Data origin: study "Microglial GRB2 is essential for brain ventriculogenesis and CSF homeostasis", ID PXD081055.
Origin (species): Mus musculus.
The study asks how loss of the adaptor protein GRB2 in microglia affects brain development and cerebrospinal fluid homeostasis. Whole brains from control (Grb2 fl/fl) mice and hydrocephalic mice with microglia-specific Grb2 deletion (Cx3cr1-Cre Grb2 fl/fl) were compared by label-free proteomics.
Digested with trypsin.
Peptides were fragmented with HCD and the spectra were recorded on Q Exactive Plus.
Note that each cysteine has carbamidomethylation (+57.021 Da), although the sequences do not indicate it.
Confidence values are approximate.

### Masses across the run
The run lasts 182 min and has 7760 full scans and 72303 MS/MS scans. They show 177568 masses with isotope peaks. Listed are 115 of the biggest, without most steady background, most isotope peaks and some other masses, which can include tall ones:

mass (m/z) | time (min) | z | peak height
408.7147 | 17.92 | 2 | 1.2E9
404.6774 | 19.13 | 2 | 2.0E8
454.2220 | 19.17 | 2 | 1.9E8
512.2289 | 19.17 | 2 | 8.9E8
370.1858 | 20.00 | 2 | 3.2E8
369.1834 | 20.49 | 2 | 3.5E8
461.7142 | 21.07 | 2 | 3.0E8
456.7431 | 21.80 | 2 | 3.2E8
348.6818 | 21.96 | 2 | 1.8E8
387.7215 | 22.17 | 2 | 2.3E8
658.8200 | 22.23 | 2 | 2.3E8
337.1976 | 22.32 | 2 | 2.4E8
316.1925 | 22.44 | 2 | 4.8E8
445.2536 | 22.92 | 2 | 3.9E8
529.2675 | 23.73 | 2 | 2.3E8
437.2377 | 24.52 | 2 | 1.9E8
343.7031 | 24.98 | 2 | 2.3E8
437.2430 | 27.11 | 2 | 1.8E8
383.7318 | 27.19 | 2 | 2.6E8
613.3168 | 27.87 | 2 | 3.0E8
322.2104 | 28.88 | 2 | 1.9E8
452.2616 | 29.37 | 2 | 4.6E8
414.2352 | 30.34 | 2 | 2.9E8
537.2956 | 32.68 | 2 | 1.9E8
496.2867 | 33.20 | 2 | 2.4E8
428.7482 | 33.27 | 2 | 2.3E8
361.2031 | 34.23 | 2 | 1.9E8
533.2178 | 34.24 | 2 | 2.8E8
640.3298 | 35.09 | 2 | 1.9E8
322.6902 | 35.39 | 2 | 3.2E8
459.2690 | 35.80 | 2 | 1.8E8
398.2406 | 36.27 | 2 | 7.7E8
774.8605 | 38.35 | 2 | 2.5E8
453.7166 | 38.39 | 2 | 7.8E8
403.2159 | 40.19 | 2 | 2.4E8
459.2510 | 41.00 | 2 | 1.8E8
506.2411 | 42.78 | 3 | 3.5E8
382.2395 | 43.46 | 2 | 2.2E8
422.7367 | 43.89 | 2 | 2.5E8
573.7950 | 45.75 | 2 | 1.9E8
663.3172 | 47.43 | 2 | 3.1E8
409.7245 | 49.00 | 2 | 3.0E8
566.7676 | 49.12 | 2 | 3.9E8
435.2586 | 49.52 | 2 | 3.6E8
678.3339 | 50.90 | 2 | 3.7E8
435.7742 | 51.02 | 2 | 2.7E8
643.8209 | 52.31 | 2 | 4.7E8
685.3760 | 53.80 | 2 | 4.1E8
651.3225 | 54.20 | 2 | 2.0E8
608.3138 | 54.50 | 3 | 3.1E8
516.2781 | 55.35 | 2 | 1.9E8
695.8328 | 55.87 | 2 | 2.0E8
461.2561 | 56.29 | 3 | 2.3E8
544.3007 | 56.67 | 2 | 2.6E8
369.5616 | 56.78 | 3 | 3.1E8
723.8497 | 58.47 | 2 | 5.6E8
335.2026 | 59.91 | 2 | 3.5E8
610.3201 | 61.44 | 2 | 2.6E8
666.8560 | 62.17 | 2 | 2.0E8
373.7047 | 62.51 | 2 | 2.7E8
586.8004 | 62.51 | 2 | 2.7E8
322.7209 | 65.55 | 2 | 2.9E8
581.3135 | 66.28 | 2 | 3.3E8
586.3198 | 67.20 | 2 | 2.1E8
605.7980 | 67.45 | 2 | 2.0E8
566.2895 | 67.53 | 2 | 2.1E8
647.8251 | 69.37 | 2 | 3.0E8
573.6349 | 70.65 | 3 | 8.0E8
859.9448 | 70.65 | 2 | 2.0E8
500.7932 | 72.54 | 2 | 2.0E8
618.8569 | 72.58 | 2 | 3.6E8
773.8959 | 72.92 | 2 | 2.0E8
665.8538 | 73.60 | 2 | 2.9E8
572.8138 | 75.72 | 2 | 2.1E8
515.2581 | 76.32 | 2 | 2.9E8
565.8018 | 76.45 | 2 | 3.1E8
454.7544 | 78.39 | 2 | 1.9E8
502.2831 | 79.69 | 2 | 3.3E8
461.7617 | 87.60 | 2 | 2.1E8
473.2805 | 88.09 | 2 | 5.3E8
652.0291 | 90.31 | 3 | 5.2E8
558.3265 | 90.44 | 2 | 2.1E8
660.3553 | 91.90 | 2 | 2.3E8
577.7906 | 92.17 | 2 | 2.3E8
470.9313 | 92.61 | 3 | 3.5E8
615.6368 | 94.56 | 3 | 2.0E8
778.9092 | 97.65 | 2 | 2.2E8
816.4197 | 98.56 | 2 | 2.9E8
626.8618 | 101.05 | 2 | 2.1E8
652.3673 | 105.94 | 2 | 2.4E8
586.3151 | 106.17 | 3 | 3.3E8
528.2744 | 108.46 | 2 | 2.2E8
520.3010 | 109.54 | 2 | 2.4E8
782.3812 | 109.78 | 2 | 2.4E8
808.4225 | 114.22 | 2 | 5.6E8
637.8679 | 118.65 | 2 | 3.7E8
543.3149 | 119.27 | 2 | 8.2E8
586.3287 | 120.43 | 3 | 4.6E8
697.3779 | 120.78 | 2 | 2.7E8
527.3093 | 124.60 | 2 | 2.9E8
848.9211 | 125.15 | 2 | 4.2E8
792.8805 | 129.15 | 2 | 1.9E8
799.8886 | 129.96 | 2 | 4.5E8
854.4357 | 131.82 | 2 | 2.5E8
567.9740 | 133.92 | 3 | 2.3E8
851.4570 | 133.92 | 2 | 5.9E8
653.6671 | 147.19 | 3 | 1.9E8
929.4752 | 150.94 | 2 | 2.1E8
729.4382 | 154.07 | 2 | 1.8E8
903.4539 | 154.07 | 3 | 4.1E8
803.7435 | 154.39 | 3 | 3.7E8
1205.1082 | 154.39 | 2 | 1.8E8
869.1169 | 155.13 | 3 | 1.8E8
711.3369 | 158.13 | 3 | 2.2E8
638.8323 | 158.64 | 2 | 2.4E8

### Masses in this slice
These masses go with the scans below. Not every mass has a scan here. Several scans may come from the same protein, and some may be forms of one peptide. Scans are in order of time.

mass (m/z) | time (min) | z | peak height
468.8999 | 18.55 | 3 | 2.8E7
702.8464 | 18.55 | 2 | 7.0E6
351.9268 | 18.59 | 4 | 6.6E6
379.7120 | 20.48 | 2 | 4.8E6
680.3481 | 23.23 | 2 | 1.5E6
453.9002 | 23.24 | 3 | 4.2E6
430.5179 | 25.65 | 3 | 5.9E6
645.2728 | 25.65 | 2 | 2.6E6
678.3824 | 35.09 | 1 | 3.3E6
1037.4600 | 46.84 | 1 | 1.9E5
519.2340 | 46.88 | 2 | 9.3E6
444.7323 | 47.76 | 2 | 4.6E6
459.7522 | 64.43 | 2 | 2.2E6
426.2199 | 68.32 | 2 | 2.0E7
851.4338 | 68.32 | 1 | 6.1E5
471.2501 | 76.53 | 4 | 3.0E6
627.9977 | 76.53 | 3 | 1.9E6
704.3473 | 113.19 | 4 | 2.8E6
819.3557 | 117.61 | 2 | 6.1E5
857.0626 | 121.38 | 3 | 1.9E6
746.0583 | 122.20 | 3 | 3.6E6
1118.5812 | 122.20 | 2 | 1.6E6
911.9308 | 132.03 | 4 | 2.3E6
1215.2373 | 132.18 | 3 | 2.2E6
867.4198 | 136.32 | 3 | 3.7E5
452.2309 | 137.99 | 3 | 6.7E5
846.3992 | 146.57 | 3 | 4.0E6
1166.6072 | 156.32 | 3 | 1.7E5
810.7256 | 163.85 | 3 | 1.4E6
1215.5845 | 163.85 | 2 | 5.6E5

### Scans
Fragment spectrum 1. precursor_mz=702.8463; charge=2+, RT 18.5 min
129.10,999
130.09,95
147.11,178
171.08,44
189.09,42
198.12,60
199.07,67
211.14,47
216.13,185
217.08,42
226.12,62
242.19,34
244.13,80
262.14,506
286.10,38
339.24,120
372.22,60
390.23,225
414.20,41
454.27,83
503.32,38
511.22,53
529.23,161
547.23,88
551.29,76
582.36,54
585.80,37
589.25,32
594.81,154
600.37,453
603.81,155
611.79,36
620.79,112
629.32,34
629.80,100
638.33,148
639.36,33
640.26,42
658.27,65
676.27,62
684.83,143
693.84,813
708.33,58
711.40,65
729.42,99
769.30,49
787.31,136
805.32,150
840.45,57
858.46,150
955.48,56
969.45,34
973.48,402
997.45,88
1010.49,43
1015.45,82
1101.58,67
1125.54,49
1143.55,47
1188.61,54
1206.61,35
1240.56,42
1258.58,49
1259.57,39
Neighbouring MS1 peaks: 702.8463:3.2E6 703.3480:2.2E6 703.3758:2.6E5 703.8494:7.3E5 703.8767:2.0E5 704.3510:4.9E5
Fragment assignments:
* 129.10 = y(1)-H2O+
* 130.09 = y(1)-NH3+
* 147.11 = y(1)+
* 189.09 = a(2)+
* 198.12 = int SK-H2O
* 199.07 = b(2)-H2O+
* 211.14 = int PL
* 216.13 = int SK
* 217.08 = b(2)+
* 242.19 = int LK
* 244.13 = y(2)-H2O+
* 262.14 = y(2)+
* 286.10 = b(3)-H2O+
* 339.24 = int PLK
* 372.22 = y(3)-H2O+
* 390.23 = y(3)+
* 414.20 = b(4)-H2O+
* 454.27 = int PLKD
* 503.32 = y(4)+
* 529.23 = b(5)-H2O+
* 547.23 = b(5)+
* 551.29 = y(9)++
* 582.36 = y(5)-H2O+
* 585.80 = y(10)-H2O++
* 594.81 = y(10)++
* 600.37 = y(5)+
* 620.79 = b(11)-H2O++
* 629.32 = y(11)-H2O++
* 629.80 = b(11)++
* 638.33 = y(11)++
* 658.27 = b(6)-H2O+
* 693.84 = precursor-H2O++
* 711.40 = y(6)-H2O+
* 729.42 = y(6)+
* 787.31 = b(7)-H2O+
* 805.32 = b(7)+
* 840.45 = y(7)-H2O+
* 858.46 = y(7)+
* 955.48 = y(8)-H2O+
* 973.48 = y(8)+
* 997.45 = b(9)-H2O+
* 1015.45 = b(9)+
* 1101.58 = y(9)+
* 1125.54 = b(10)-H2O+
* 1143.55 = b(10)+
* 1188.61 = y(10)+
* 1240.56 = b(11)-H2O+
* 1258.58 = b(11)+
Best hit: ESSKDEEPLKDK
Estimated confidence: high, 99%
Runners-up: nothing close

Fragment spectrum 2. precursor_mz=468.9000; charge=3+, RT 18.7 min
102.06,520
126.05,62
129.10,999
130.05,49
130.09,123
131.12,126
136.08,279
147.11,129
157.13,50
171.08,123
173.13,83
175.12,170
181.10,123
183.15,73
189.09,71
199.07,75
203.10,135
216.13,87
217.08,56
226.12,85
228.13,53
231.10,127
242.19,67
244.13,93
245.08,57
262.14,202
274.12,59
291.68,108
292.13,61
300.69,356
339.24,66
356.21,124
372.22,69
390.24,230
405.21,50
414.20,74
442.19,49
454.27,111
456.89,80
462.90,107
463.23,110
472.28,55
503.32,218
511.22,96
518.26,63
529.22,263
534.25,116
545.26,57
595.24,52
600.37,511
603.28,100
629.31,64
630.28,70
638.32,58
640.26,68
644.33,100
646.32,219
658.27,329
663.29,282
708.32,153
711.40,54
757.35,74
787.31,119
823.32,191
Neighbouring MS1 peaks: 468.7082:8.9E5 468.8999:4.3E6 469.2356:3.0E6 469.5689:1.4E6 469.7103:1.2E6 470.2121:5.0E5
Same neutral mass as scan 1, at another charge and at about the same time. The peaks in common include that scan's b(2)+, y(1)+, y(2)+, y(3)+, y(4)+, y(5)+ and y(11)++.
Fragment assignments:
* 102.06 = a(1)+
* 129.10 = y(1)-H2O+
* 130.09 = y(1)-NH3+
* 147.11 = y(1)+
* 189.09 = a(2)+
* 199.07 = b(2)-H2O+
* 216.13 = int SK
* 217.08 = b(2)+
* 242.19 = int LK
* 244.13 = y(2)-H2O+
* 245.08 = int DE
* 262.14 = y(2)+
* 274.12 = b(5)++
* 291.68 = y(5)-H2O++
* 300.69 = y(5)++
* 339.24 = int PLK
* 356.21 = y(6)-H2O++
* 372.22 = y(3)-H2O+
* 390.24 = y(3)+
* 414.20 = b(4)-H2O+
* 454.27 = int PLKD
* 462.90 = precursor-H2O+++
* 463.23 = precursor-H2O+++ iso1
* 503.32 = y(4)+
* 529.22 = b(5)-H2O+
* 600.37 = y(5)+
* 638.32 = y(11)++
* 658.27 = b(6)-H2O+
* 711.40 = y(6)-H2O+
* 787.31 = b(7)-H2O+
Best hit: ESSKDEEPLKDK
Estimated confidence: high, 99%
Runners-up: nothing close

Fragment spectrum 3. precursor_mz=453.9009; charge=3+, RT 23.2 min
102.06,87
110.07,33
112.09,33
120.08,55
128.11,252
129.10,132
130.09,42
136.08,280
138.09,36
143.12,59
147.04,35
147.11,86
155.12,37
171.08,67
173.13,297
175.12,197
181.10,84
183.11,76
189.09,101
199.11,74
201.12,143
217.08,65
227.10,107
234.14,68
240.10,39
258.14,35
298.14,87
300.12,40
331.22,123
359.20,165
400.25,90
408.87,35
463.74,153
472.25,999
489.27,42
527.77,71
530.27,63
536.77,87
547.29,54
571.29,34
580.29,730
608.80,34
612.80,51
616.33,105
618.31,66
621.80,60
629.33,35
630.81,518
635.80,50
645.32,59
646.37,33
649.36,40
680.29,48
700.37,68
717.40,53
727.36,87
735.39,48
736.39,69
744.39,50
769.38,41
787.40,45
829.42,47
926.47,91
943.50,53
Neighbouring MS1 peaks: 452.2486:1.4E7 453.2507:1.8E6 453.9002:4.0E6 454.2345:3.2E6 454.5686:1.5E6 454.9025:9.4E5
Fragment assignments:
* 102.06 = imm E
* 112.09 = imm R-NH3
* 171.08 = int TS-H2O
* 173.13 = a(2)+
* 175.12 = y(1)+
* 183.11 = b(2)-H2O+
* 189.09 = int TS
* 199.11 = int EP-CO
* 201.12 = b(2)+
* 217.08 = int SE
* 227.10 = int EP
* 258.14 = int AVS
* 298.14 = int PEA
* 331.22 = y(2)+
* 359.20 = y(6)++
* 463.74 = y(8)-NH3++
* 472.25 = y(8)++
* 527.77 = y(9)-H2O++
* 530.27 = y(4)-NH3+
* 536.77 = y(9)++
* 547.29 = y(4)+
* 571.29 = y(10)-H2O++
* 580.29 = y(10)++
* 621.80 = y(11)-H2O++
* 629.33 = y(5)-NH3+
* 630.81 = y(11)++
* 646.37 = y(5)+
* 700.37 = y(6)-NH3+
* 717.40 = y(6)+
* 829.42 = y(7)-NH3+
* 926.47 = y(8)-NH3+
* 943.50 = y(8)+
Best hit: VTSEPEAVSERR
Estimated confidence: high, 99%
Runners-up: nothing close

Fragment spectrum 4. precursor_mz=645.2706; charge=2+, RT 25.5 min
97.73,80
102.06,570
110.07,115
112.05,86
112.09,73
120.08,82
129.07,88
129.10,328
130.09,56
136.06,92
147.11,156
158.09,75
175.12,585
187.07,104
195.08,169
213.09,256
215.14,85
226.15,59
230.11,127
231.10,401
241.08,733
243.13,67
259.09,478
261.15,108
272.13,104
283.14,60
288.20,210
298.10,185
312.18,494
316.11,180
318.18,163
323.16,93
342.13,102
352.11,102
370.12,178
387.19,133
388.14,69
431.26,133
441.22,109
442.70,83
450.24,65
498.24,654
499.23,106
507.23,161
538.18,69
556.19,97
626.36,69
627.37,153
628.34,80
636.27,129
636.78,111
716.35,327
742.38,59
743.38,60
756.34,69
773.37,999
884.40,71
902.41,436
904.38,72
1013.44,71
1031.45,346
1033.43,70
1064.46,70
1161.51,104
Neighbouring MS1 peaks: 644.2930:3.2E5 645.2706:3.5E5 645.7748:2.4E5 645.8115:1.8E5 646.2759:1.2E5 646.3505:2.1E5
Fragment assignments:
* 102.06 = a(1)+
* 110.07 = imm H
* 112.09 = imm R-NH3
* 120.08 = imm F
* 129.07 = int GA
* 158.09 = y(1)-NH3+
* 175.12 = y(1)+
* 187.07 = int EG
* 231.10 = a(2)+
* 241.08 = b(2)-H2O+
* 259.09 = b(2)+
* 298.10 = int EEG-H2O
* 312.18 = y(2)+
* 316.11 = int EEG
* 323.16 = y(5)++
* 370.12 = b(3)-H2O+
* 387.19 = y(7)++
* 388.14 = b(3)+
* 441.22 = y(3)+
* 442.70 = y(8)-H2O++
* 498.24 = y(4)+
* 507.23 = y(9)-H2O++
* 556.19 = b(5)-H2O+
* 636.27 = precursor-H2O++
* 716.35 = y(6)+
* 756.34 = y(7)-NH3+
* 773.37 = y(7)+
* 884.40 = y(8)-H2O+
* 902.41 = y(8)+
* 1013.44 = y(9)-H2O+
* 1031.45 = y(9)+
Best hit: EEEEGAFGEHR
Estimated confidence: high, 99%
Runners-up: nothing close

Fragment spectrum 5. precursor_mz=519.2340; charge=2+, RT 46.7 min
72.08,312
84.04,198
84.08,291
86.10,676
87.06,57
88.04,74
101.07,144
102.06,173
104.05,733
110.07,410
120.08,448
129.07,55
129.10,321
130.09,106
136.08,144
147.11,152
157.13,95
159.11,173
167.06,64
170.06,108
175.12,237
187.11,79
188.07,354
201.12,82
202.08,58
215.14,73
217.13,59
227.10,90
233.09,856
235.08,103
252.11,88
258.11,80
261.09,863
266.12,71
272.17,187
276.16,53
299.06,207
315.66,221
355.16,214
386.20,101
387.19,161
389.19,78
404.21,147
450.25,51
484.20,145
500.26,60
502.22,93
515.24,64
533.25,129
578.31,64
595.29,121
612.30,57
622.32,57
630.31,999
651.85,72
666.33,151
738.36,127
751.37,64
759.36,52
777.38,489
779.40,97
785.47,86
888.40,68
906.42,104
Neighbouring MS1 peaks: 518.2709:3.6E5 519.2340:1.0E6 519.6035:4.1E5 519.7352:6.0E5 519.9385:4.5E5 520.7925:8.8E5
Fragment assignments:
* 84.04 = imm E-H2O
* 84.08 = imm K-NH3
* 101.07 = imm Q
* 102.06 = imm E
* 104.05 = imm M
* 120.08 = imm F
* 129.10 = y(1)-H2O+
* 130.09 = y(1)-NH3+
* 147.11 = y(1)+
* 227.10 = int PE
* 233.09 = a(2)+
* 258.11 = int EQ
* 261.09 = b(2)+
* 315.66 = y(5)++
* 355.16 = int PEQ
* 386.20 = y(3)-H2O+
* 387.19 = y(3)-NH3+
* 389.19 = y(6)++
* 404.21 = y(3)+
* 484.20 = int PEQE
* 515.24 = y(4)-H2O+
* 533.25 = y(4)+
* 612.30 = y(5)-H2O+
* 630.31 = y(5)+
* 759.36 = y(6)-H2O+
* 777.38 = y(6)+
* 888.40 = y(7)-H2O+
* 906.42 = y(7)+
Best hit: MEFPEQEK
Estimated confidence: high, 99%
Runners-up: nothing close

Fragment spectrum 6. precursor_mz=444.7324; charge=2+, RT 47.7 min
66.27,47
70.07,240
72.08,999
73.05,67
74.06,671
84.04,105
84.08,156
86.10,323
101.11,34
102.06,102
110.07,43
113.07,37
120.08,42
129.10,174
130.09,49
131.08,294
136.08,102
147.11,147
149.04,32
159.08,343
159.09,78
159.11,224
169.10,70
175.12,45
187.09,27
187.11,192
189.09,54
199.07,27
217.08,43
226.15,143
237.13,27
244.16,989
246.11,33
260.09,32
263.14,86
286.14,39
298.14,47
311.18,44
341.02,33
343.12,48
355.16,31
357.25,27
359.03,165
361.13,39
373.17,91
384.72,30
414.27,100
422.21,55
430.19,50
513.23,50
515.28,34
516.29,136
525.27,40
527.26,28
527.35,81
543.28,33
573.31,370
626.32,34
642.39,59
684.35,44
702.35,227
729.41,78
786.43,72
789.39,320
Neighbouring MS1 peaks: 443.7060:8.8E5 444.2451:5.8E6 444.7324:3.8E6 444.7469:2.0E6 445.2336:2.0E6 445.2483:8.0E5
Fragment assignments:
* 70.07 = imm P
* 72.08 = imm V
* 84.04 = imm E-H2O
* 102.06 = imm E
* 120.08 = imm F
* 159.11 = a(2)+
* 169.10 = b(2)-H2O+
* 187.11 = b(2)+
* 263.14 = y(2)+
* 298.14 = b(3)-H2O+
* 311.18 = int GPR
* 355.16 = b(4)-H2O+
* 373.17 = b(4)+
* 516.29 = y(4)+
* 573.31 = y(5)+
* 684.35 = y(6)-H2O+
* 702.35 = y(6)+
* 789.39 = y(7)+
Best hit: VSEGPRPF
Estimated confidence: high, 99%
Runners-up: nothing close

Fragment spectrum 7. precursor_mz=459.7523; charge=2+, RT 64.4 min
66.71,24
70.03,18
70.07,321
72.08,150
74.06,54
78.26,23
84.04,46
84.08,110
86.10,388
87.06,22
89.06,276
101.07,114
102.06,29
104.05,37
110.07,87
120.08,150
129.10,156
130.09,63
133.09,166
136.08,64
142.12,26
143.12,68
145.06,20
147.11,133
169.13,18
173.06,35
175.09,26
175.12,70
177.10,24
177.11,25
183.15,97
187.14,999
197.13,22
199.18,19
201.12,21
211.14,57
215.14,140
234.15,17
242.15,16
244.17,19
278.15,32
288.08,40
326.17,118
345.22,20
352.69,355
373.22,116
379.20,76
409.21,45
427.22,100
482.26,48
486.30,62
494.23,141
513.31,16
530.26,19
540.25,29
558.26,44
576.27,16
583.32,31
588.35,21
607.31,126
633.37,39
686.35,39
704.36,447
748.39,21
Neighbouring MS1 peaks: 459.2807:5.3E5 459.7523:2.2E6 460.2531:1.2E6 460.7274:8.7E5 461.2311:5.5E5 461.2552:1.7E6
Fragment assignments:
* 70.07 = imm P
* 74.06 = a(1)+
* 84.08 = imm K-NH3
* 86.10 = imm L/I
* 104.05 = imm M
* 129.10 = y(1)-H2O+
* 130.09 = y(1)-NH3+
* 147.11 = y(1)+
* 183.15 = int LP-CO
* 187.14 = a(2)+
* 197.13 = b(2)-H2O+
* 211.14 = int LP
* 215.14 = b(2)+
* 278.15 = y(2)+
* 326.17 = int PLD
* 352.69 = y(6)++
* 379.20 = y(3)+
* 427.22 = int PLDT
* 494.23 = y(4)+
* 558.26 = int PLDTM
* 607.31 = y(5)+
* 686.35 = y(6)-H2O+
* 704.36 = y(6)+
Best hit: TLPLDTMK
Estimated confidence: high, 99%
Runners-up: nothing close

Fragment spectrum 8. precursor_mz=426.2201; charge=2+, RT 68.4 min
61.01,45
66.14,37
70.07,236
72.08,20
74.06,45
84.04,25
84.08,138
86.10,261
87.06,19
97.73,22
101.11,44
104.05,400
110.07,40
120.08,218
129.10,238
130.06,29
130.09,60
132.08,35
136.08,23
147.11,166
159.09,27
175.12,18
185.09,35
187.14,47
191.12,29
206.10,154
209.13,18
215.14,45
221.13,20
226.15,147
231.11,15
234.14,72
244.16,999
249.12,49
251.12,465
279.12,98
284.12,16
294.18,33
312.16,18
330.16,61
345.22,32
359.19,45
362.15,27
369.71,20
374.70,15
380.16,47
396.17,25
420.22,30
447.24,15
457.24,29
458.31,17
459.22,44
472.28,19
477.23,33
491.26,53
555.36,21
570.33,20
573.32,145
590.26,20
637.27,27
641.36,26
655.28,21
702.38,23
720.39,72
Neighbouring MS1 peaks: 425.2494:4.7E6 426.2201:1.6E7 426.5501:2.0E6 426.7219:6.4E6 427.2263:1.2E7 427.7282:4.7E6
Fragment assignments:
* 70.07 = imm P
* 74.06 = imm T
* 84.08 = imm K-NH3
* 86.10 = imm L/I
* 101.11 = imm K
* 104.05 = imm M
* 120.08 = imm F
* 129.10 = y(1)-H2O+
* 130.09 = y(1)-NH3+
* 147.11 = y(1)+
* 187.14 = int TI-CO
* 215.14 = int TI
* 221.13 = int FT-CO
* 226.15 = y(2)-H2O+
* 231.11 = int FT-H2O
* 244.16 = y(2)+
* 249.12 = int FT
* 251.12 = a(2)+
* 279.12 = b(2)+
* 312.16 = int TID-H2O
* 330.16 = int TID
* 359.19 = y(3)+
* 362.15 = b(3)-H2O+
* 380.16 = b(3)+
* 472.28 = y(4)+
* 477.23 = int FTID
* 573.32 = y(5)+
* 590.26 = b(5)-H2O+
* 702.38 = y(6)-H2O+
* 720.39 = y(6)+
Best hit: MFTIDPK
Estimated confidence: high, 99%
Runners-up: nothing close

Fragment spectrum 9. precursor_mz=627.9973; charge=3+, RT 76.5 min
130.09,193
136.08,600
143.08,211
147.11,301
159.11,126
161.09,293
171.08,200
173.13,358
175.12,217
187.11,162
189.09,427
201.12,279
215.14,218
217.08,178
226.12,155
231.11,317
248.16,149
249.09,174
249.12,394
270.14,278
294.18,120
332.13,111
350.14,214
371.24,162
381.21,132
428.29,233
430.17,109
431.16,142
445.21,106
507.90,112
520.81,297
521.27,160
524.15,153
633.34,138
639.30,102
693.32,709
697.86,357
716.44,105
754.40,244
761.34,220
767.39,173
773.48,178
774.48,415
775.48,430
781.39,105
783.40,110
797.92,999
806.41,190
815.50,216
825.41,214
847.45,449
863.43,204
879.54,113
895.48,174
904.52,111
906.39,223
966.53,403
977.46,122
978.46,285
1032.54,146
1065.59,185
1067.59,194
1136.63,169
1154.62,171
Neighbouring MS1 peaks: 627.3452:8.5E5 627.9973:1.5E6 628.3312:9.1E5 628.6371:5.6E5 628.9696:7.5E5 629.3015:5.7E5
Fragment assignments:
* 130.09 = y(1)-NH3+
* 147.11 = y(1)+
* 161.09 = a(2)+
* 171.08 = b(2)-H2O+
* 189.09 = b(2)+
* 270.14 = b(3)-H2O+
* 294.18 = y(2)+
* 381.21 = y(3)+
* 633.34 = y(11)++
* 639.30 = y(5)+
* 697.86 = y(12)++
* 754.40 = y(13)++
* 767.39 = y(6)+
* 797.92 = y(14)++
* 847.45 = y(15)++
* 895.48 = y(7)+
* 966.53 = y(8)+
* 1065.59 = y(9)+
* 1136.63 = y(10)+
Best hit: STVSIEEAVAKKEESFK
Estimated confidence: high, 99%
Runners-up: nothing close

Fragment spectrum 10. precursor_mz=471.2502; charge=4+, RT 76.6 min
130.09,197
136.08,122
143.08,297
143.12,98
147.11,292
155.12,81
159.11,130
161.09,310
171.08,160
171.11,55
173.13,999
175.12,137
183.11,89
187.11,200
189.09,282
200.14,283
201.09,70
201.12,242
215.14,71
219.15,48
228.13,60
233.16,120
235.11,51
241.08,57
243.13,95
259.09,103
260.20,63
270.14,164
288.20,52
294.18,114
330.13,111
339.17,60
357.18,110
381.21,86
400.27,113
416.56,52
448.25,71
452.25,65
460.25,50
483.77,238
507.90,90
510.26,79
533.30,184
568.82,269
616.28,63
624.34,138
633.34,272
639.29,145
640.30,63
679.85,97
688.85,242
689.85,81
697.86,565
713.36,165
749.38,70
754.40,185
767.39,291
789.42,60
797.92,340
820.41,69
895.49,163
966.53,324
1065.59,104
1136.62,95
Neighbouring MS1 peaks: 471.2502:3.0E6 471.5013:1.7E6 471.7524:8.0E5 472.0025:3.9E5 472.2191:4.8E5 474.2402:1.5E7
Same neutral mass as scan 9, in a different charge state and at about the same time. The peaks in common include that scan's y(7)+, y(8)+, y(9)+, y(10)+, y(11)++, y(12)++, y(13)++ and y(14)++.
Fragment assignments:
* 130.09 = y(1)-NH3+
* 143.12 = int AV-CO
* 147.11 = y(1)+
* 159.11 = int VS-CO
* 161.09 = a(2)+
* 171.08 = b(2)-H2O+
* 171.11 = int AV
* 173.13 = int TV-CO
* 183.11 = int TV-H2O
* 187.11 = int VS
* 189.09 = b(2)+
* 200.14 = int AK
* 201.09 = int EA
* 201.12 = int TV
* 215.14 = int IE-CO
* 235.11 = int SF
* 241.08 = int EE-H2O
* 243.13 = int IE
* 259.09 = int EE
* 270.14 = b(3)-H2O+
* 294.18 = y(2)+
* 330.13 = int EEA
* 357.18 = b(4)-H2O+
* 381.21 = y(3)+
* 448.25 = y(7)++
* 483.77 = y(8)++
* 510.26 = y(4)+
* 533.30 = y(9)++
* 568.82 = y(10)++
* 624.34 = y(11)-H2O++
* 633.34 = y(11)++
* 639.29 = y(5)+
* 688.85 = y(12)-H2O++
* 697.86 = y(12)++
* 749.38 = y(6)-H2O+
* 754.40 = y(13)++
* 767.39 = y(6)+
* 797.92 = y(14)++
* 895.49 = y(7)+
* 966.53 = y(8)+
* 1065.59 = y(9)+
* 1136.62 = y(10)+
Best hit: STVSIEEAVAKKEESFK
Estimated confidence: high, 99%
Runners-up: nothing close

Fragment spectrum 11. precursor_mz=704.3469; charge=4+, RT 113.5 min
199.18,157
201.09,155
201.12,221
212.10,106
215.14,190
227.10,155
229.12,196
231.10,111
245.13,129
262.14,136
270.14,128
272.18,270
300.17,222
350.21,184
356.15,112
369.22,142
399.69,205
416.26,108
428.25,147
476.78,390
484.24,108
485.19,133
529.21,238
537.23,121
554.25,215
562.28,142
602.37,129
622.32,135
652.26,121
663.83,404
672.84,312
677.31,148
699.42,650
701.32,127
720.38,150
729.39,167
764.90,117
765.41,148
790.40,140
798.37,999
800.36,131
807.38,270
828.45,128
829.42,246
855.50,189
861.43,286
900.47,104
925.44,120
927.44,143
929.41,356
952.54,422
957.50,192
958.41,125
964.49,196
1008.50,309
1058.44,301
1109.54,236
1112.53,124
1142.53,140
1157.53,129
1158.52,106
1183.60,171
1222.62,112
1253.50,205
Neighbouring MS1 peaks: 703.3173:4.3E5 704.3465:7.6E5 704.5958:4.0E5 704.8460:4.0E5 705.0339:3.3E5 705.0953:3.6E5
Fragment assignments:
* 262.14 = y(2)+
* 399.69 = y(6)++
* 428.25 = int KLEG
* 537.23 = int PFYE
* 554.25 = y(4)+
* 622.32 = b(13)++
* 652.26 = int PFYED
* 663.83 = b(14)-H2O++
* 672.84 = b(14)++
* 701.32 = y(5)+
* 720.38 = b(15)-H2O++
* 729.39 = b(15)++
* 764.90 = b(16)++
* 765.41 = b(16)++ iso1
* 798.37 = y(6)+
* 829.42 = b(17)++
* 900.47 = b(8)+
* 929.41 = y(7)+
* 957.50 = b(9)+
* 1058.44 = y(8)+
* 1157.53 = y(9)+
Best hit: TADKNKLEGAGSATIAEVEMPFYEDK
Estimated confidence: fairly high, 90%
Runners-up: nothing close

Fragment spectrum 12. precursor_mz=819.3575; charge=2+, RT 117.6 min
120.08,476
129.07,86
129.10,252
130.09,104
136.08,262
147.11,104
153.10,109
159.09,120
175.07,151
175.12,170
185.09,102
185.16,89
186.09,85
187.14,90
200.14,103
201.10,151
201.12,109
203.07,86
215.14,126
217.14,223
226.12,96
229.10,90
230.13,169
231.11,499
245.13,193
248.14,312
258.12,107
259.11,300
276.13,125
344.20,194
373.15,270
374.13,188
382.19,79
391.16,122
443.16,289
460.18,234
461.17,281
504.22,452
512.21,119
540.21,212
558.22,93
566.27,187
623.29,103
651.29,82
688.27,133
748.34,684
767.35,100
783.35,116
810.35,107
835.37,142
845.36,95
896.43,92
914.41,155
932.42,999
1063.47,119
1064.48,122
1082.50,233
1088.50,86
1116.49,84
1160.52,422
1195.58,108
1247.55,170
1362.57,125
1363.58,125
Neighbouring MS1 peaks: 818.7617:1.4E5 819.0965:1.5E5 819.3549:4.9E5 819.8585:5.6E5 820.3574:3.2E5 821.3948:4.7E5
Fragment assignments:
* 120.08 = imm F
* 175.07 = int DS-CO
* 185.09 = int SP
* 201.10 = int PM-CO
* 203.07 = int DS
* 229.10 = int PM
* 248.14 = a(2)+
* 258.12 = b(2)-H2O+
* 259.11 = b(2)-NH3+
* 276.13 = b(2)+
* 373.15 = b(3)-H2O+
* 374.13 = b(3)-NH3+
* 382.19 = int PFH
* 391.16 = b(3)+
* 460.18 = b(4)-H2O+
* 461.17 = b(4)-NH3+
* 504.22 = y(5)+
* 558.22 = b(5)-NH3+
* 566.27 = int PSPFH
* 623.29 = int PSPFHG
* 651.29 = y(6)+
* 688.27 = b(6)-H2O+
* 748.34 = y(7)+
* 810.35 = precursor-H2O++
* 835.37 = y(8)+
* 914.41 = y(9)-H2O+
* 932.42 = y(9)+
* 1063.47 = y(10)+
* 1064.48 = y(10)+ iso1
* 1116.49 = b(10)-H2O+
* 1160.52 = y(11)+
* 1247.55 = y(12)+
* 1362.57 = y(13)+
Best hit: QFDSPMPSPFHGGSF
Estimated confidence: high, 99%
Runners-up: nothing close

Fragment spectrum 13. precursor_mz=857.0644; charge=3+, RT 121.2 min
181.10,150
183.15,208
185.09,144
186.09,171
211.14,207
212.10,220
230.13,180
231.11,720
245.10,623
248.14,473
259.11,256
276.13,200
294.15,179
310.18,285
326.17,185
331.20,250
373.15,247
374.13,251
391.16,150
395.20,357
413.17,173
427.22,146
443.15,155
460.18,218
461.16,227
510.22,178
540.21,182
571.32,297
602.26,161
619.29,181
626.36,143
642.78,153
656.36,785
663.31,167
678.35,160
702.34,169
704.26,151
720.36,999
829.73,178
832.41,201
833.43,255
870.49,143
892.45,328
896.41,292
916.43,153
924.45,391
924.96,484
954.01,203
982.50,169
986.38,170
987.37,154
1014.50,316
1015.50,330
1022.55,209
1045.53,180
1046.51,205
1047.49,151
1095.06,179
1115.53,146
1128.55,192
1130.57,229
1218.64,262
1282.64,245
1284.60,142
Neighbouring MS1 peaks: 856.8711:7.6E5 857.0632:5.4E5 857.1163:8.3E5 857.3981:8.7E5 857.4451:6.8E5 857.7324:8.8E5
Fragment assignments:
* 248.14 = a(2)+
* 259.11 = b(2)-NH3+
* 276.13 = b(2)+
* 294.15 = y(2)+
* 326.17 = int PLD
* 331.20 = y(3)-CH4SO+
* 373.15 = b(3)-H2O+
* 374.13 = b(3)-NH3+
* 391.16 = b(3)+
* 395.20 = y(3)+
* 427.22 = int PLDT
* 460.18 = b(4)-H2O+
* 461.16 = b(4)-NH3+
* 510.22 = y(4)+
* 656.36 = y(6)-CH4SO+
* 720.36 = y(6)+
* 832.41 = y(15)++
* 870.49 = y(8)-CH4SO+
* 892.45 = y(17)-CH4SO++
* 924.45 = y(17)++
* 924.96 = y(17)++ iso1
* 1014.50 = y(19)-CH4SO++
* 1046.51 = y(19)++
* 1218.64 = y(12)-CH4SO+
* 1282.64 = y(12)+
Best hit: QFDSPM[+15.9949]PSPFHGGSFTLPLDTM[+15.9949]K
Estimated confidence: high, 99%
Runners-up: nothing close

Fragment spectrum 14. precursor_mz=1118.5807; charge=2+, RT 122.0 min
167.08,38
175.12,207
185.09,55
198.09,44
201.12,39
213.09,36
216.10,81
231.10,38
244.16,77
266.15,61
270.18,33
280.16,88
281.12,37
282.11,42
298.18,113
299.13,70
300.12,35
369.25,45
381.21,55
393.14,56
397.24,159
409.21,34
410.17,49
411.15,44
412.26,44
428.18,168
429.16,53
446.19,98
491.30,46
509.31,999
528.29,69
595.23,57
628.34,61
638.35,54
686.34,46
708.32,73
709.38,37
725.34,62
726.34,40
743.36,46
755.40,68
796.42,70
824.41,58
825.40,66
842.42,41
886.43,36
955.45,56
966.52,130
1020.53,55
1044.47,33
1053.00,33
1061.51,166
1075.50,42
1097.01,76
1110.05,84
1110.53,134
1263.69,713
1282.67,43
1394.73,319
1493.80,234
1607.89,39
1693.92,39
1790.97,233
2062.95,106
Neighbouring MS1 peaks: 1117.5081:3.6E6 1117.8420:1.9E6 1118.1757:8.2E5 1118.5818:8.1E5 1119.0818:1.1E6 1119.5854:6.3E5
Fragment assignments:
* 167.08 = int PS-H2O
* 185.09 = int PS
* 198.09 = b(2)-H2O+
* 201.12 = int SI
* 213.09 = int TE-H2O
* 216.10 = b(2)+
* 231.10 = int TE
* 244.16 = y(2)+
* 266.15 = int PPA
* 298.18 = y(3)-NH3+
* 299.13 = b(3)-H2O+
* 300.12 = b(3)-NH3+
* 397.24 = int PSIV
* 412.26 = y(4)+
* 428.18 = b(4)-H2O+
* 429.16 = b(4)-NH3+
* 446.19 = b(4)+
* 509.31 = y(5)+
* 528.29 = int PSIVM
* 638.35 = y(6)+
* 709.38 = y(7)+
* 725.34 = b(7)-H2O+
* 726.34 = b(7)-NH3+
* 743.36 = b(7)+
* 796.42 = y(8)+
* 824.41 = b(8)-H2O+
* 825.40 = b(8)-NH3+
* 842.42 = b(8)+
* 955.45 = b(9)-H2O+
* 966.52 = y(10)+
* 1263.69 = y(13)+
* 1394.73 = y(14)+
* 1493.80 = y(15)+
* 1693.92 = y(17)+
* 1790.97 = y(18)+
Best hit: QSTEPSIVMPSIGLSAEPPAPK
Estimated confidence: high, 99%
Runners-up: nothing close

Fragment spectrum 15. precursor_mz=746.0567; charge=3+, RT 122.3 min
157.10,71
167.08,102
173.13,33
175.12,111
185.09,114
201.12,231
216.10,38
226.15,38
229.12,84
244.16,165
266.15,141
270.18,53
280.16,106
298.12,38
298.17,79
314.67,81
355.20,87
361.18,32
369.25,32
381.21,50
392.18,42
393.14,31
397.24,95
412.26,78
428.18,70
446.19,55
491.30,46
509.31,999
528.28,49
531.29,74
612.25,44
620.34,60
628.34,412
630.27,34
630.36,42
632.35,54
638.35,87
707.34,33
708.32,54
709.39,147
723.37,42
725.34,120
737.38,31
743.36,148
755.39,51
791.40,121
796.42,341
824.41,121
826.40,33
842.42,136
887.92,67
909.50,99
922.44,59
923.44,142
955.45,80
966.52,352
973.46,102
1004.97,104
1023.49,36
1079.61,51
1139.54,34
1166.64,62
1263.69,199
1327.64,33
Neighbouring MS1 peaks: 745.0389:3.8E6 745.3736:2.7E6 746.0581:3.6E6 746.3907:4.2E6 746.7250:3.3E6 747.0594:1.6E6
Same neutral mass as scan 14, at another charge and at about the same time. The peaks in common include scan 14's y(2)+, y(4)+, y(5)+, y(6)+, y(7)+, y(8)+, y(10)+ and y(13)+.
Fragment assignments:
* 157.10 = int PS-CO
* 167.08 = int PS-H2O
* 173.13 = int SI-CO
* 185.09 = int PS
* 201.12 = int SI
* 216.10 = b(2)+
* 226.15 = y(2)-H2O+
* 244.16 = y(2)+
* 266.15 = int PPA
* 298.17 = y(3)-NH3+
* 355.20 = y(7)++
* 397.24 = int PSIV
* 412.26 = y(4)+
* 428.18 = b(4)-H2O+
* 446.19 = b(4)+
* 509.31 = y(5)+
* 528.28 = int PSIVM
* 620.34 = y(6)-H2O+
* 630.27 = b(6)+
* 632.35 = y(13)++
* 638.35 = y(6)+
* 709.39 = y(7)+
* 725.34 = b(7)-H2O+
* 743.36 = b(7)+
* 796.42 = y(8)+
* 824.41 = b(8)-H2O+
* 842.42 = b(8)+
* 909.50 = y(9)+
* 955.45 = b(9)-H2O+
* 966.52 = y(10)+
* 973.46 = b(9)+
* 1079.61 = y(11)+
* 1139.54 = b(11)-H2O+
* 1166.64 = y(12)+
* 1263.69 = y(13)+
* 1327.64 = b(13)+
Best hit: QSTEPSIVMPSIGLSAEPPAPK
Estimated confidence: high, 99%
Runners-up: nothing close

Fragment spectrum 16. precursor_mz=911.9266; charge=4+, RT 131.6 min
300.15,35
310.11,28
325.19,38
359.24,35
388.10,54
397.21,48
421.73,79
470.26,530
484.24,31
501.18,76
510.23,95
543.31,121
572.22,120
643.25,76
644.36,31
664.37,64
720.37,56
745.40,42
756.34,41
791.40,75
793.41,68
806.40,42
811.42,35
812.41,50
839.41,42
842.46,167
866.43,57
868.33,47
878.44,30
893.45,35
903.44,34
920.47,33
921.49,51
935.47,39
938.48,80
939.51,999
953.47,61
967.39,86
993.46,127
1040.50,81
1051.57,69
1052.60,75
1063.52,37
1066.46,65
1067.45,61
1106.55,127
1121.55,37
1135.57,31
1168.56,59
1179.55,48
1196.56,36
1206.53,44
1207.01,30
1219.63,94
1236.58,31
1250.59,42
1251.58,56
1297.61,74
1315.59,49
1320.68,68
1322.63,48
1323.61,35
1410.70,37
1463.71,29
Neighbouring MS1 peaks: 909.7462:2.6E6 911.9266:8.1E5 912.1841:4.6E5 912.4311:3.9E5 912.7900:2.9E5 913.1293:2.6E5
Fragment assignments:
* 300.15 = int PTT
* 310.11 = b(3)+
* 397.21 = int PPTT
* 421.73 = y(8)++
* 470.26 = y(9)++
* 484.24 = int PLASD
* 510.23 = b(5)+
* 543.31 = y(5)+
* 644.36 = y(6)+
* 720.37 = b(7)+
* 791.40 = b(8)+
* 842.46 = y(8)+
* 878.44 = b(9)+
* 939.51 = y(9)+
* 993.46 = b(10)+
* 1052.60 = y(10)+
* 1106.55 = b(11)+
* 1196.56 = y(34)+++
* 1207.01 = b(24)-NH3++
* 1219.63 = b(12)+
* 1320.68 = b(13)+
Best hit: GHDLSPLASDILTN[+0.9840]TSGSMDEGDDYLPPTTPAVEK
Estimated confidence: low, 50%
Runners-up: GHDLSPLASDILTNTSGSMDEGDDYLPPTTPAVEK at M+1 - very low, 25%
The 1 Da shift has two readings: isotope or deamidation.

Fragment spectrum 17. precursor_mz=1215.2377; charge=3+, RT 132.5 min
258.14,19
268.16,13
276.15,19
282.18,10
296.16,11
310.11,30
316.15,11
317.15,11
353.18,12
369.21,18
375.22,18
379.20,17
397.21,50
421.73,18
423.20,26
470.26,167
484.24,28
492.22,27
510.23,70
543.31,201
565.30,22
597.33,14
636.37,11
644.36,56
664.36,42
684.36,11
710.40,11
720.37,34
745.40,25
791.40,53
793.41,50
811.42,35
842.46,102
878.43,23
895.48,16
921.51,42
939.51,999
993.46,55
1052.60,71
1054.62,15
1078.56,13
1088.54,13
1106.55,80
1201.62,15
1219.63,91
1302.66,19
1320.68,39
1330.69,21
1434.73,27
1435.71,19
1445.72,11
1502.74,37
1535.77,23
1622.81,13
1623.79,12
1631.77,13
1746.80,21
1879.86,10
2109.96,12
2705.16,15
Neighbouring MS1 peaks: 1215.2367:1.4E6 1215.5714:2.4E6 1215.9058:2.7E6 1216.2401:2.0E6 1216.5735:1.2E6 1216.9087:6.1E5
Fragment assignments:
* 258.14 = y(2)-H2O+
* 268.16 = int PAV
* 276.15 = y(2)+
* 282.18 = int PLA
* 296.16 = int PPT
* 310.11 = b(3)+
* 316.15 = int DLS
* 317.15 = int TNT
* 369.21 = int SPLA
* 375.22 = y(3)+
* 397.21 = int PPTT
* 421.73 = y(8)++
* 423.20 = b(4)+
* 470.26 = y(9)++
* 484.24 = int PLASD
* 492.22 = b(5)-H2O+
* 510.23 = b(5)+
* 543.31 = y(5)+
* 565.30 = int PPTTPA
* 597.33 = int PLASDI
* 644.36 = y(6)+
* 720.37 = b(7)+
* 745.40 = y(7)+
* 791.40 = b(8)+
* 842.46 = y(8)+
* 878.43 = b(9)+
* 921.51 = y(9)-H2O+
* 939.51 = y(9)+
* 993.46 = b(10)+
* 1052.60 = y(10)+
* 1078.56 = a(11)+
* 1088.54 = b(11)-H2O+
* 1106.55 = b(11)+
* 1201.62 = b(12)-H2O+
* 1219.63 = b(12)+
* 1302.66 = b(13)-H2O+
* 1320.68 = b(13)+
* 1330.69 = y(12)+
* 1434.73 = b(14)+
* 1445.72 = y(13)+
* 1502.74 = y(14)+
* 1535.77 = b(15)+
* 1622.81 = b(16)+
* 1631.77 = y(15)+
* 1746.80 = y(16)+
* 1879.86 = b(19)-H2O+
* 2705.16 = b(26)+
Best hit: GHDLSPLASDILTNTSGSMDEGDDYLPPTTPAVEK
Estimated confidence: high, 99%
Runners-up: nothing close

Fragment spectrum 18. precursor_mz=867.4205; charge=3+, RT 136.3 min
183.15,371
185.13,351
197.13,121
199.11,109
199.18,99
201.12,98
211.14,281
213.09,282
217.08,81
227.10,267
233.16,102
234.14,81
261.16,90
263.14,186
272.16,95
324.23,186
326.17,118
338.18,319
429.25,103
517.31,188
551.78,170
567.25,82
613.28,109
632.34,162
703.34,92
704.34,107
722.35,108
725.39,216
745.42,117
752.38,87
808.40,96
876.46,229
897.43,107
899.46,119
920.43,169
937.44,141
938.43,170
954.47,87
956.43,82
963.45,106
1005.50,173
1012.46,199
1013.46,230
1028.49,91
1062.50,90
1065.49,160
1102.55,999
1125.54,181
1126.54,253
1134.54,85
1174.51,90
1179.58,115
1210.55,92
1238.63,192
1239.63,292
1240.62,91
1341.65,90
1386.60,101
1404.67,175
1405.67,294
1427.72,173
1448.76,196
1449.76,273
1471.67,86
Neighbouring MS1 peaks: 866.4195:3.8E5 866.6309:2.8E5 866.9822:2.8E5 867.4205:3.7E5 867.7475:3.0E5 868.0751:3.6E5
Fragment assignments:
* 326.17 = int PDL
* 517.31 = y(5)+
* 551.78 = y(10)++
* 632.34 = y(6)+
* 745.42 = y(7)+
* 876.46 = y(8)+
* 937.44 = b(8)-H2O+
* 938.43 = b(8)-NH3+
* 1005.50 = y(9)+
* 1102.55 = y(10)+
* 1134.54 = b(20)++
* 1427.72 = y(13)+
Best hit: EYYKNGTVM[+15.9949]APDLPEMLDLAGTR
Estimated confidence: fairly high, 90%
Runners-up: nothing close

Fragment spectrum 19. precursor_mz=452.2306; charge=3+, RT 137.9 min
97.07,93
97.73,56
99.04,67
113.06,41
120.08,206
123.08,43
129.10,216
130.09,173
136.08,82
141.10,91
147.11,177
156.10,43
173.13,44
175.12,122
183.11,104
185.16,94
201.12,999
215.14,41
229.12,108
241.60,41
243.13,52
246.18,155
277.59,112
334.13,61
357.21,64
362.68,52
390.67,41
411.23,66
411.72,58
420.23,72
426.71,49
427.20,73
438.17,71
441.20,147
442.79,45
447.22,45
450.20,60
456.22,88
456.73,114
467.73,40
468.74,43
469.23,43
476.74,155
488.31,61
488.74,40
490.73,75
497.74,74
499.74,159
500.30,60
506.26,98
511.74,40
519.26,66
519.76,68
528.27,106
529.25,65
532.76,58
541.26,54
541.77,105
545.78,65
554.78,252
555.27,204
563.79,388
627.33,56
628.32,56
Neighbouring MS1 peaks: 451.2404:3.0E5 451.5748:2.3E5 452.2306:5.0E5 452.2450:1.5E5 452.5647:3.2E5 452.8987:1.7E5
Fragment assignments:
* 129.10 = y(1)-H2O+
* 130.09 = y(1)-NH3+
* 147.11 = y(1)+
* 201.12 = a(2)+
* 215.14 = int IE-CO
* 229.12 = b(2)+
* 243.13 = int IE
* 246.18 = y(2)+
* 357.21 = y(3)-H2O+
* 468.74 = y(8)-H2O++
* 469.23 = y(8)-NH3++
* 488.31 = y(4)+
* 519.26 = y(9)-H2O++
* 519.76 = y(9)-H2O++ iso1
* 528.27 = y(9)++
* 554.78 = y(10)-H2O++
* 555.27 = y(10)-NH3++
* 563.79 = y(10)++
Best hit: DLATDLSLIEVK, carrying a calcium ion in place of two protons (+37.947 Da) at an undetermined site
Estimated confidence: low, 40%
Runners-up: nothing close

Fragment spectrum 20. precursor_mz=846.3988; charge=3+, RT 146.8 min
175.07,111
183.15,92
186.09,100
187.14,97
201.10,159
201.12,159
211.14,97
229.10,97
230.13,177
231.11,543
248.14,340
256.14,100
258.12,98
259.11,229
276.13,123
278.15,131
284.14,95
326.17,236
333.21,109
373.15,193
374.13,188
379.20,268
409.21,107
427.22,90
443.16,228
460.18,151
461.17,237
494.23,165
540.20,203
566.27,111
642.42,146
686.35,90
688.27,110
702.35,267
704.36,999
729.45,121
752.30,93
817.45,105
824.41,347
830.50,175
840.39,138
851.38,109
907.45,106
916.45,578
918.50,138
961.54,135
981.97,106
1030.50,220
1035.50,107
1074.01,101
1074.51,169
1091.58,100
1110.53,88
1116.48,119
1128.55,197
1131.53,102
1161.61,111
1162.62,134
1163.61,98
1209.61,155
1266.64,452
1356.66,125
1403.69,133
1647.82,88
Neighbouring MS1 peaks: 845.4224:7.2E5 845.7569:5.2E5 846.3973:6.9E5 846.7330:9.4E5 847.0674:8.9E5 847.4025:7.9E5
Relative to scan 12, this peptide measures about 899.47 Da heavier. Recurring here: scan 12's b(2)+. Moved by the same mass: that scan's y(5)+ to 1403.69 (y(13)+ here), y(7)+ to 1647.82 (y(15)+ here).
Fragment assignments:
* 183.15 = int LP-CO
* 201.10 = int PM-CO
* 211.14 = int LP
* 229.10 = int PM
* 248.14 = a(2)+
* 258.12 = b(2)-H2O+
* 259.11 = b(2)-NH3+
* 276.13 = b(2)+
* 278.15 = y(2)+
* 326.17 = int PLD
* 373.15 = b(3)-H2O+
* 374.13 = b(3)-NH3+
* 379.20 = y(3)+
* 427.22 = int PLDT
* 460.18 = b(4)-H2O+
* 461.17 = b(4)-NH3+
* 494.23 = y(4)+
* 566.27 = int PSPFH
* 686.35 = y(6)-H2O+
* 688.27 = b(6)-H2O+
* 702.35 = y(13)++
* 704.36 = y(6)+
* 817.45 = y(7)+
* 824.41 = y(15)++
* 840.39 = precursor-H2O+++
* 907.45 = y(17)-H2O++
* 916.45 = y(17)++
* 918.50 = y(8)+
* 981.97 = y(18)++
* 1030.50 = y(19)++
* 1074.01 = y(20)++
* 1074.51 = y(20)++ iso1
* 1116.48 = b(10)-H2O+
* 1131.53 = y(21)++
* 1209.61 = y(11)+
* 1266.64 = y(12)+
* 1403.69 = y(13)+
* 1647.82 = y(15)+
Best hit: QFDSPMPSPFHGGSFTLPLDTMK
Estimated confidence: high, 99%
Runners-up: nothing close

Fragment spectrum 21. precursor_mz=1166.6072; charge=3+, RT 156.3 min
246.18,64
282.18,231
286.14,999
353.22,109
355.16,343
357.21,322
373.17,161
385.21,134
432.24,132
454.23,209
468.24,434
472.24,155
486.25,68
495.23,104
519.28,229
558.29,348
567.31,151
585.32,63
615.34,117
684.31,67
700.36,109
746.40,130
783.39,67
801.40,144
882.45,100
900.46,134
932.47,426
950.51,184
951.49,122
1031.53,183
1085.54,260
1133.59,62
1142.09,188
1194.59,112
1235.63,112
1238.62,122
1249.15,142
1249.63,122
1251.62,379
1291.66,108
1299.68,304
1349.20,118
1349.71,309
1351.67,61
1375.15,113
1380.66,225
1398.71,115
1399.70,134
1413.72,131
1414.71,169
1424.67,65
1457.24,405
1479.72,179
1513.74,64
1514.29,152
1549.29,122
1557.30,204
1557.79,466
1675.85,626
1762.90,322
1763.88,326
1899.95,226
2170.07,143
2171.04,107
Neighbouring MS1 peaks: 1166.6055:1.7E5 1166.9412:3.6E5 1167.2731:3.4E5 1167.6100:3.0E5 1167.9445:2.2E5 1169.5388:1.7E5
Fragment assignments:
* 246.18 = y(2)+
* 286.14 = b(3)+
* 357.21 = y(3)-H2O+
* 373.17 = int ADVS
* 385.21 = b(4)+
* 432.24 = y(4)+
* 454.23 = b(5)-H2O+
* 472.24 = b(5)+
* 519.28 = y(5)+
* 567.31 = b(6)-H2O+
* 585.32 = b(6)+
* 615.34 = y(6)-NH3+
* 746.40 = y(7)+
* 783.39 = b(8)-H2O+
* 801.40 = b(8)+
* 882.45 = b(9)-H2O+
* 900.46 = b(9)+
* 932.47 = y(9)+
* 951.49 = b(19)-H2O++
* 1031.53 = y(10)+
* 1085.54 = y(21)++
* 1142.09 = y(22)++
* 1194.59 = y(11)+
* 1249.15 = y(24)++
* 1251.62 = y(12)+
* 1299.68 = y(25)++
* 1349.20 = y(26)++
* 1349.71 = y(26)++ iso1
* 1380.66 = y(13)+
* 1413.72 = y(27)++
* 1457.24 = y(28)++
* 1479.72 = y(14)+
* 1557.30 = y(30)++
* 1557.79 = y(30)++ iso1
* 1675.85 = y(16)+
* 1762.90 = y(17)+
* 1899.95 = y(18)+
* 2170.07 = y(21)+
Best hit: VADVSISEVTTLLGNVHSPVVEGYVGENISGEVK
Estimated confidence: high, 99%
Runners-up: nothing close

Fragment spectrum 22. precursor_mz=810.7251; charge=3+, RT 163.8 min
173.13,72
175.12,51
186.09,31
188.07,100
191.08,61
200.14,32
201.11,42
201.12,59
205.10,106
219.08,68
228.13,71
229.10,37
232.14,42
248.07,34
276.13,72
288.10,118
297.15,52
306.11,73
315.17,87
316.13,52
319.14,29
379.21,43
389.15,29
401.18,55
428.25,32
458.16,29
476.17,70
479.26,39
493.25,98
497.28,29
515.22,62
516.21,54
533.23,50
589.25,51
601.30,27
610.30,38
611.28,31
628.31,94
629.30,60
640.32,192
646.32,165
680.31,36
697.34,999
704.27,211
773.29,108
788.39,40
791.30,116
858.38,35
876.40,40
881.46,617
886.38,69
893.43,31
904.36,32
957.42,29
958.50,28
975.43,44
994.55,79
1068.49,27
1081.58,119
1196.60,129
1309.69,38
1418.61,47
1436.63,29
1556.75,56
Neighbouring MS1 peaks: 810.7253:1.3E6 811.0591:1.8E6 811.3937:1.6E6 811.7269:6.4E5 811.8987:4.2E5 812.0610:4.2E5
Fragment assignments:
* 173.13 = int SI-CO
* 175.12 = y(1)+
* 191.08 = a(2)+
* 200.14 = int IN-CO
* 201.11 = int PM-CO
* 201.12 = int SI
* 205.10 = int GF
* 219.08 = b(2)+
* 228.13 = int IN
* 229.10 = int PM
* 232.14 = y(2)+
* 248.07 = int SC
* 288.10 = b(3)-H2O+
* 297.15 = int SIN-H2O
* 306.11 = b(3)+
* 315.17 = int SIN
* 316.13 = int PMS
* 319.14 = int GFN
* 379.21 = y(3)+
* 389.15 = int CLD
* 401.18 = b(4)-H2O+
* 428.25 = int SINL
* 493.25 = y(4)+
* 516.21 = b(5)-NH3+
* 533.23 = b(5)+
* 589.25 = int PMSCL
* 628.31 = b(6)-H2O+
* 629.30 = b(6)-NH3+
* 640.32 = y(5)+
* 646.32 = b(6)+
* 680.31 = y(6)-NH3+
* 697.34 = y(6)+
* 704.27 = int PMSCLD
* 881.46 = y(8)+
* 994.55 = y(9)+
* 1081.58 = y(10)+
* 1196.60 = y(11)+
* 1309.69 = y(12)+
* 1418.61 = b(13)-H2O+
* 1436.63 = b(13)+
* 1556.75 = y(14)+
Best hit: SMSINLPMSCLDSIALGFNFGR
Estimated confidence: high, 99%
Runners-up: nothing close

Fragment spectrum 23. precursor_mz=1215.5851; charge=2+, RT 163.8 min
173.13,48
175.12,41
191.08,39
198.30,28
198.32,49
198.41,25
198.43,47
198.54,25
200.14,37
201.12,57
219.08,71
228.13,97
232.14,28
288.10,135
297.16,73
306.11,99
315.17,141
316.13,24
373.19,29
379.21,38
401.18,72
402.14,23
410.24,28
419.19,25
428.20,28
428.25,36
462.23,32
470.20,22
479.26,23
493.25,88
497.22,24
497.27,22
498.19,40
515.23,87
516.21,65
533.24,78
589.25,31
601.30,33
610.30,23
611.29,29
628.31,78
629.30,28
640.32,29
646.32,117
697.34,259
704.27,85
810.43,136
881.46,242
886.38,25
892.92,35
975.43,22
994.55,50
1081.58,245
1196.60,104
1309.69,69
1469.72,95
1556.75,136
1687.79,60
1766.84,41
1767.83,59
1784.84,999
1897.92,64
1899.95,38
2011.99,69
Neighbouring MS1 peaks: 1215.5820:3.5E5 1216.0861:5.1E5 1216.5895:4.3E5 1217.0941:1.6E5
Same neutral mass as scan 22, in a different charge state and at about the same time. The peaks in common include scan 22's y(5)+, y(6)+, y(8)+, y(9)+, y(10)+, y(11)+, y(12)+ and y(14)+.
Fragment assignments:
* 173.13 = int SI-CO
* 175.12 = y(1)+
* 191.08 = a(2)+
* 200.14 = int IN-CO
* 201.12 = int SI
* 219.08 = b(2)+
* 228.13 = int IN
* 232.14 = y(2)+
* 288.10 = b(3)-H2O+
* 297.16 = int SIN-H2O
* 306.11 = b(3)+
* 315.17 = int SIN
* 316.13 = int PMS
* 379.21 = y(3)+
* 401.18 = b(4)-H2O+
* 419.19 = b(4)+
* 428.25 = int SINL
* 493.25 = y(4)+
* 515.23 = b(5)-H2O+
* 516.21 = b(5)-NH3+
* 533.24 = b(5)+
* 589.25 = int PMSCL
* 628.31 = b(6)-H2O+
* 640.32 = y(5)+
* 646.32 = b(6)+
* 697.34 = y(6)+
* 704.27 = int PMSCLD
* 810.43 = y(7)+
* 881.46 = y(8)+
* 892.92 = y(16)++
* 994.55 = y(9)+
* 1081.58 = y(10)+
* 1196.60 = y(11)+
* 1309.69 = y(12)+
* 1469.72 = y(13)+
* 1556.75 = y(14)+
* 1687.79 = y(15)+
* 1766.84 = y(16)-H2O+
* 1767.83 = y(16)-NH3+
* 1784.84 = y(16)+
* 1897.92 = y(17)+
Best hit: SMSINLPMSCLDSIALGFNFGR
Estimated confidence: high, 99%
Runners-up: nothing close

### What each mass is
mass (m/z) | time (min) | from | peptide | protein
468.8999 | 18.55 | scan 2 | ESSKDEEPLKDK | Map2
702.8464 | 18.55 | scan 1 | ESSKDEEPLKDK | Map2
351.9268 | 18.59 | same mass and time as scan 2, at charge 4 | ESSKDEEPLKDK | Map2
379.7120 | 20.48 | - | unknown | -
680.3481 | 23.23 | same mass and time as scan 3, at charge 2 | VTSEPEAVSERR | Map2
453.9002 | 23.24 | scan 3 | VTSEPEAVSERR | Map2
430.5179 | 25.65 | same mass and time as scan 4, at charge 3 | EEEEGAFGEHR | Map2
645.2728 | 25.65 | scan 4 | EEEEGAFGEHR | Map2
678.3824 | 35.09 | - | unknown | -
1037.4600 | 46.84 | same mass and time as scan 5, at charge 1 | MEFPEQEK | Map2
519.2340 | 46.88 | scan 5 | MEFPEQEK | Map2
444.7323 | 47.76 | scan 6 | VSEGPRPF | Map2
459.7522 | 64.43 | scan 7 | TLPLDTMK | Map2
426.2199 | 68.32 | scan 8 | MFTIDPK | Map2
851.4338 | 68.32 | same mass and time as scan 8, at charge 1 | MFTIDPK | Map2
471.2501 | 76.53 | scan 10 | STVSIEEAVAKKEESFK | Map2
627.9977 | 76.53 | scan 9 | STVSIEEAVAKKEESFK | Map2
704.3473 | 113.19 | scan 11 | TADKNKLEGAGSATIAEVEMPFYEDK | Map2
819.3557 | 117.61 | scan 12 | QFDSPMPSPFHGGSF | Map2
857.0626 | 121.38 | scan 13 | QFDSPM[+15.9949]PSPFHGGSFTLPLDTM[+15.9949]K | Map2
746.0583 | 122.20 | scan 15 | QSTEPSIVMPSIGLSAEPPAPK | Map2
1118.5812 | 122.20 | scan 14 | QSTEPSIVMPSIGLSAEPPAPK | Map2
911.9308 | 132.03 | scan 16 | GHDLSPLASDILTN[+0.9840]TSGSMDEGDDYLPPTTPAVEK (only a guess) | Map2, if the peptide is right
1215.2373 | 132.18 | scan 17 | GHDLSPLASDILTNTSGSMDEGDDYLPPTTPAVEK | Map2
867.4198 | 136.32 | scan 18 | EYYKNGTVM[+15.9949]APDLPEMLDLAGTR | Map2
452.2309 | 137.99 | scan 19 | DLATDLSLIEVK with a calcium ion in place of two protons (+37.947 Da); the site is not settled (only a guess) | Map2, if the peptide is right
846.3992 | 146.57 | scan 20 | QFDSPMPSPFHGGSFTLPLDTMK | Map2
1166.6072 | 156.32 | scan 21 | VADVSISEVTTLLGNVHSPVVEGYVGENISGEVK | Map2
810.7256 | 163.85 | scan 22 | SMSINLPMSCLDSIALGFNFGR | Map2
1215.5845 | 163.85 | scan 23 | SMSINLPMSCLDSIALGFNFGR | Map2

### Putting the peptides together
- Scans 1, 2, 3, 4, 5, 6, 7, 8, 9, 10, 11, 12, 13, 14, 15, 17, 18, 20, 21, 22 and 23: 16 peptides of Microtubule-associated protein 2 (Map2, P20357). These scans cover residues 52-62, 159-166, 237-258, 306-328, 332-339, 363-374, 378-411, 444-460, 518-529, 539-564, 660-666, 700-756 and 796-818 of its 1828 residues. Scans 16 and 19 may belong here too.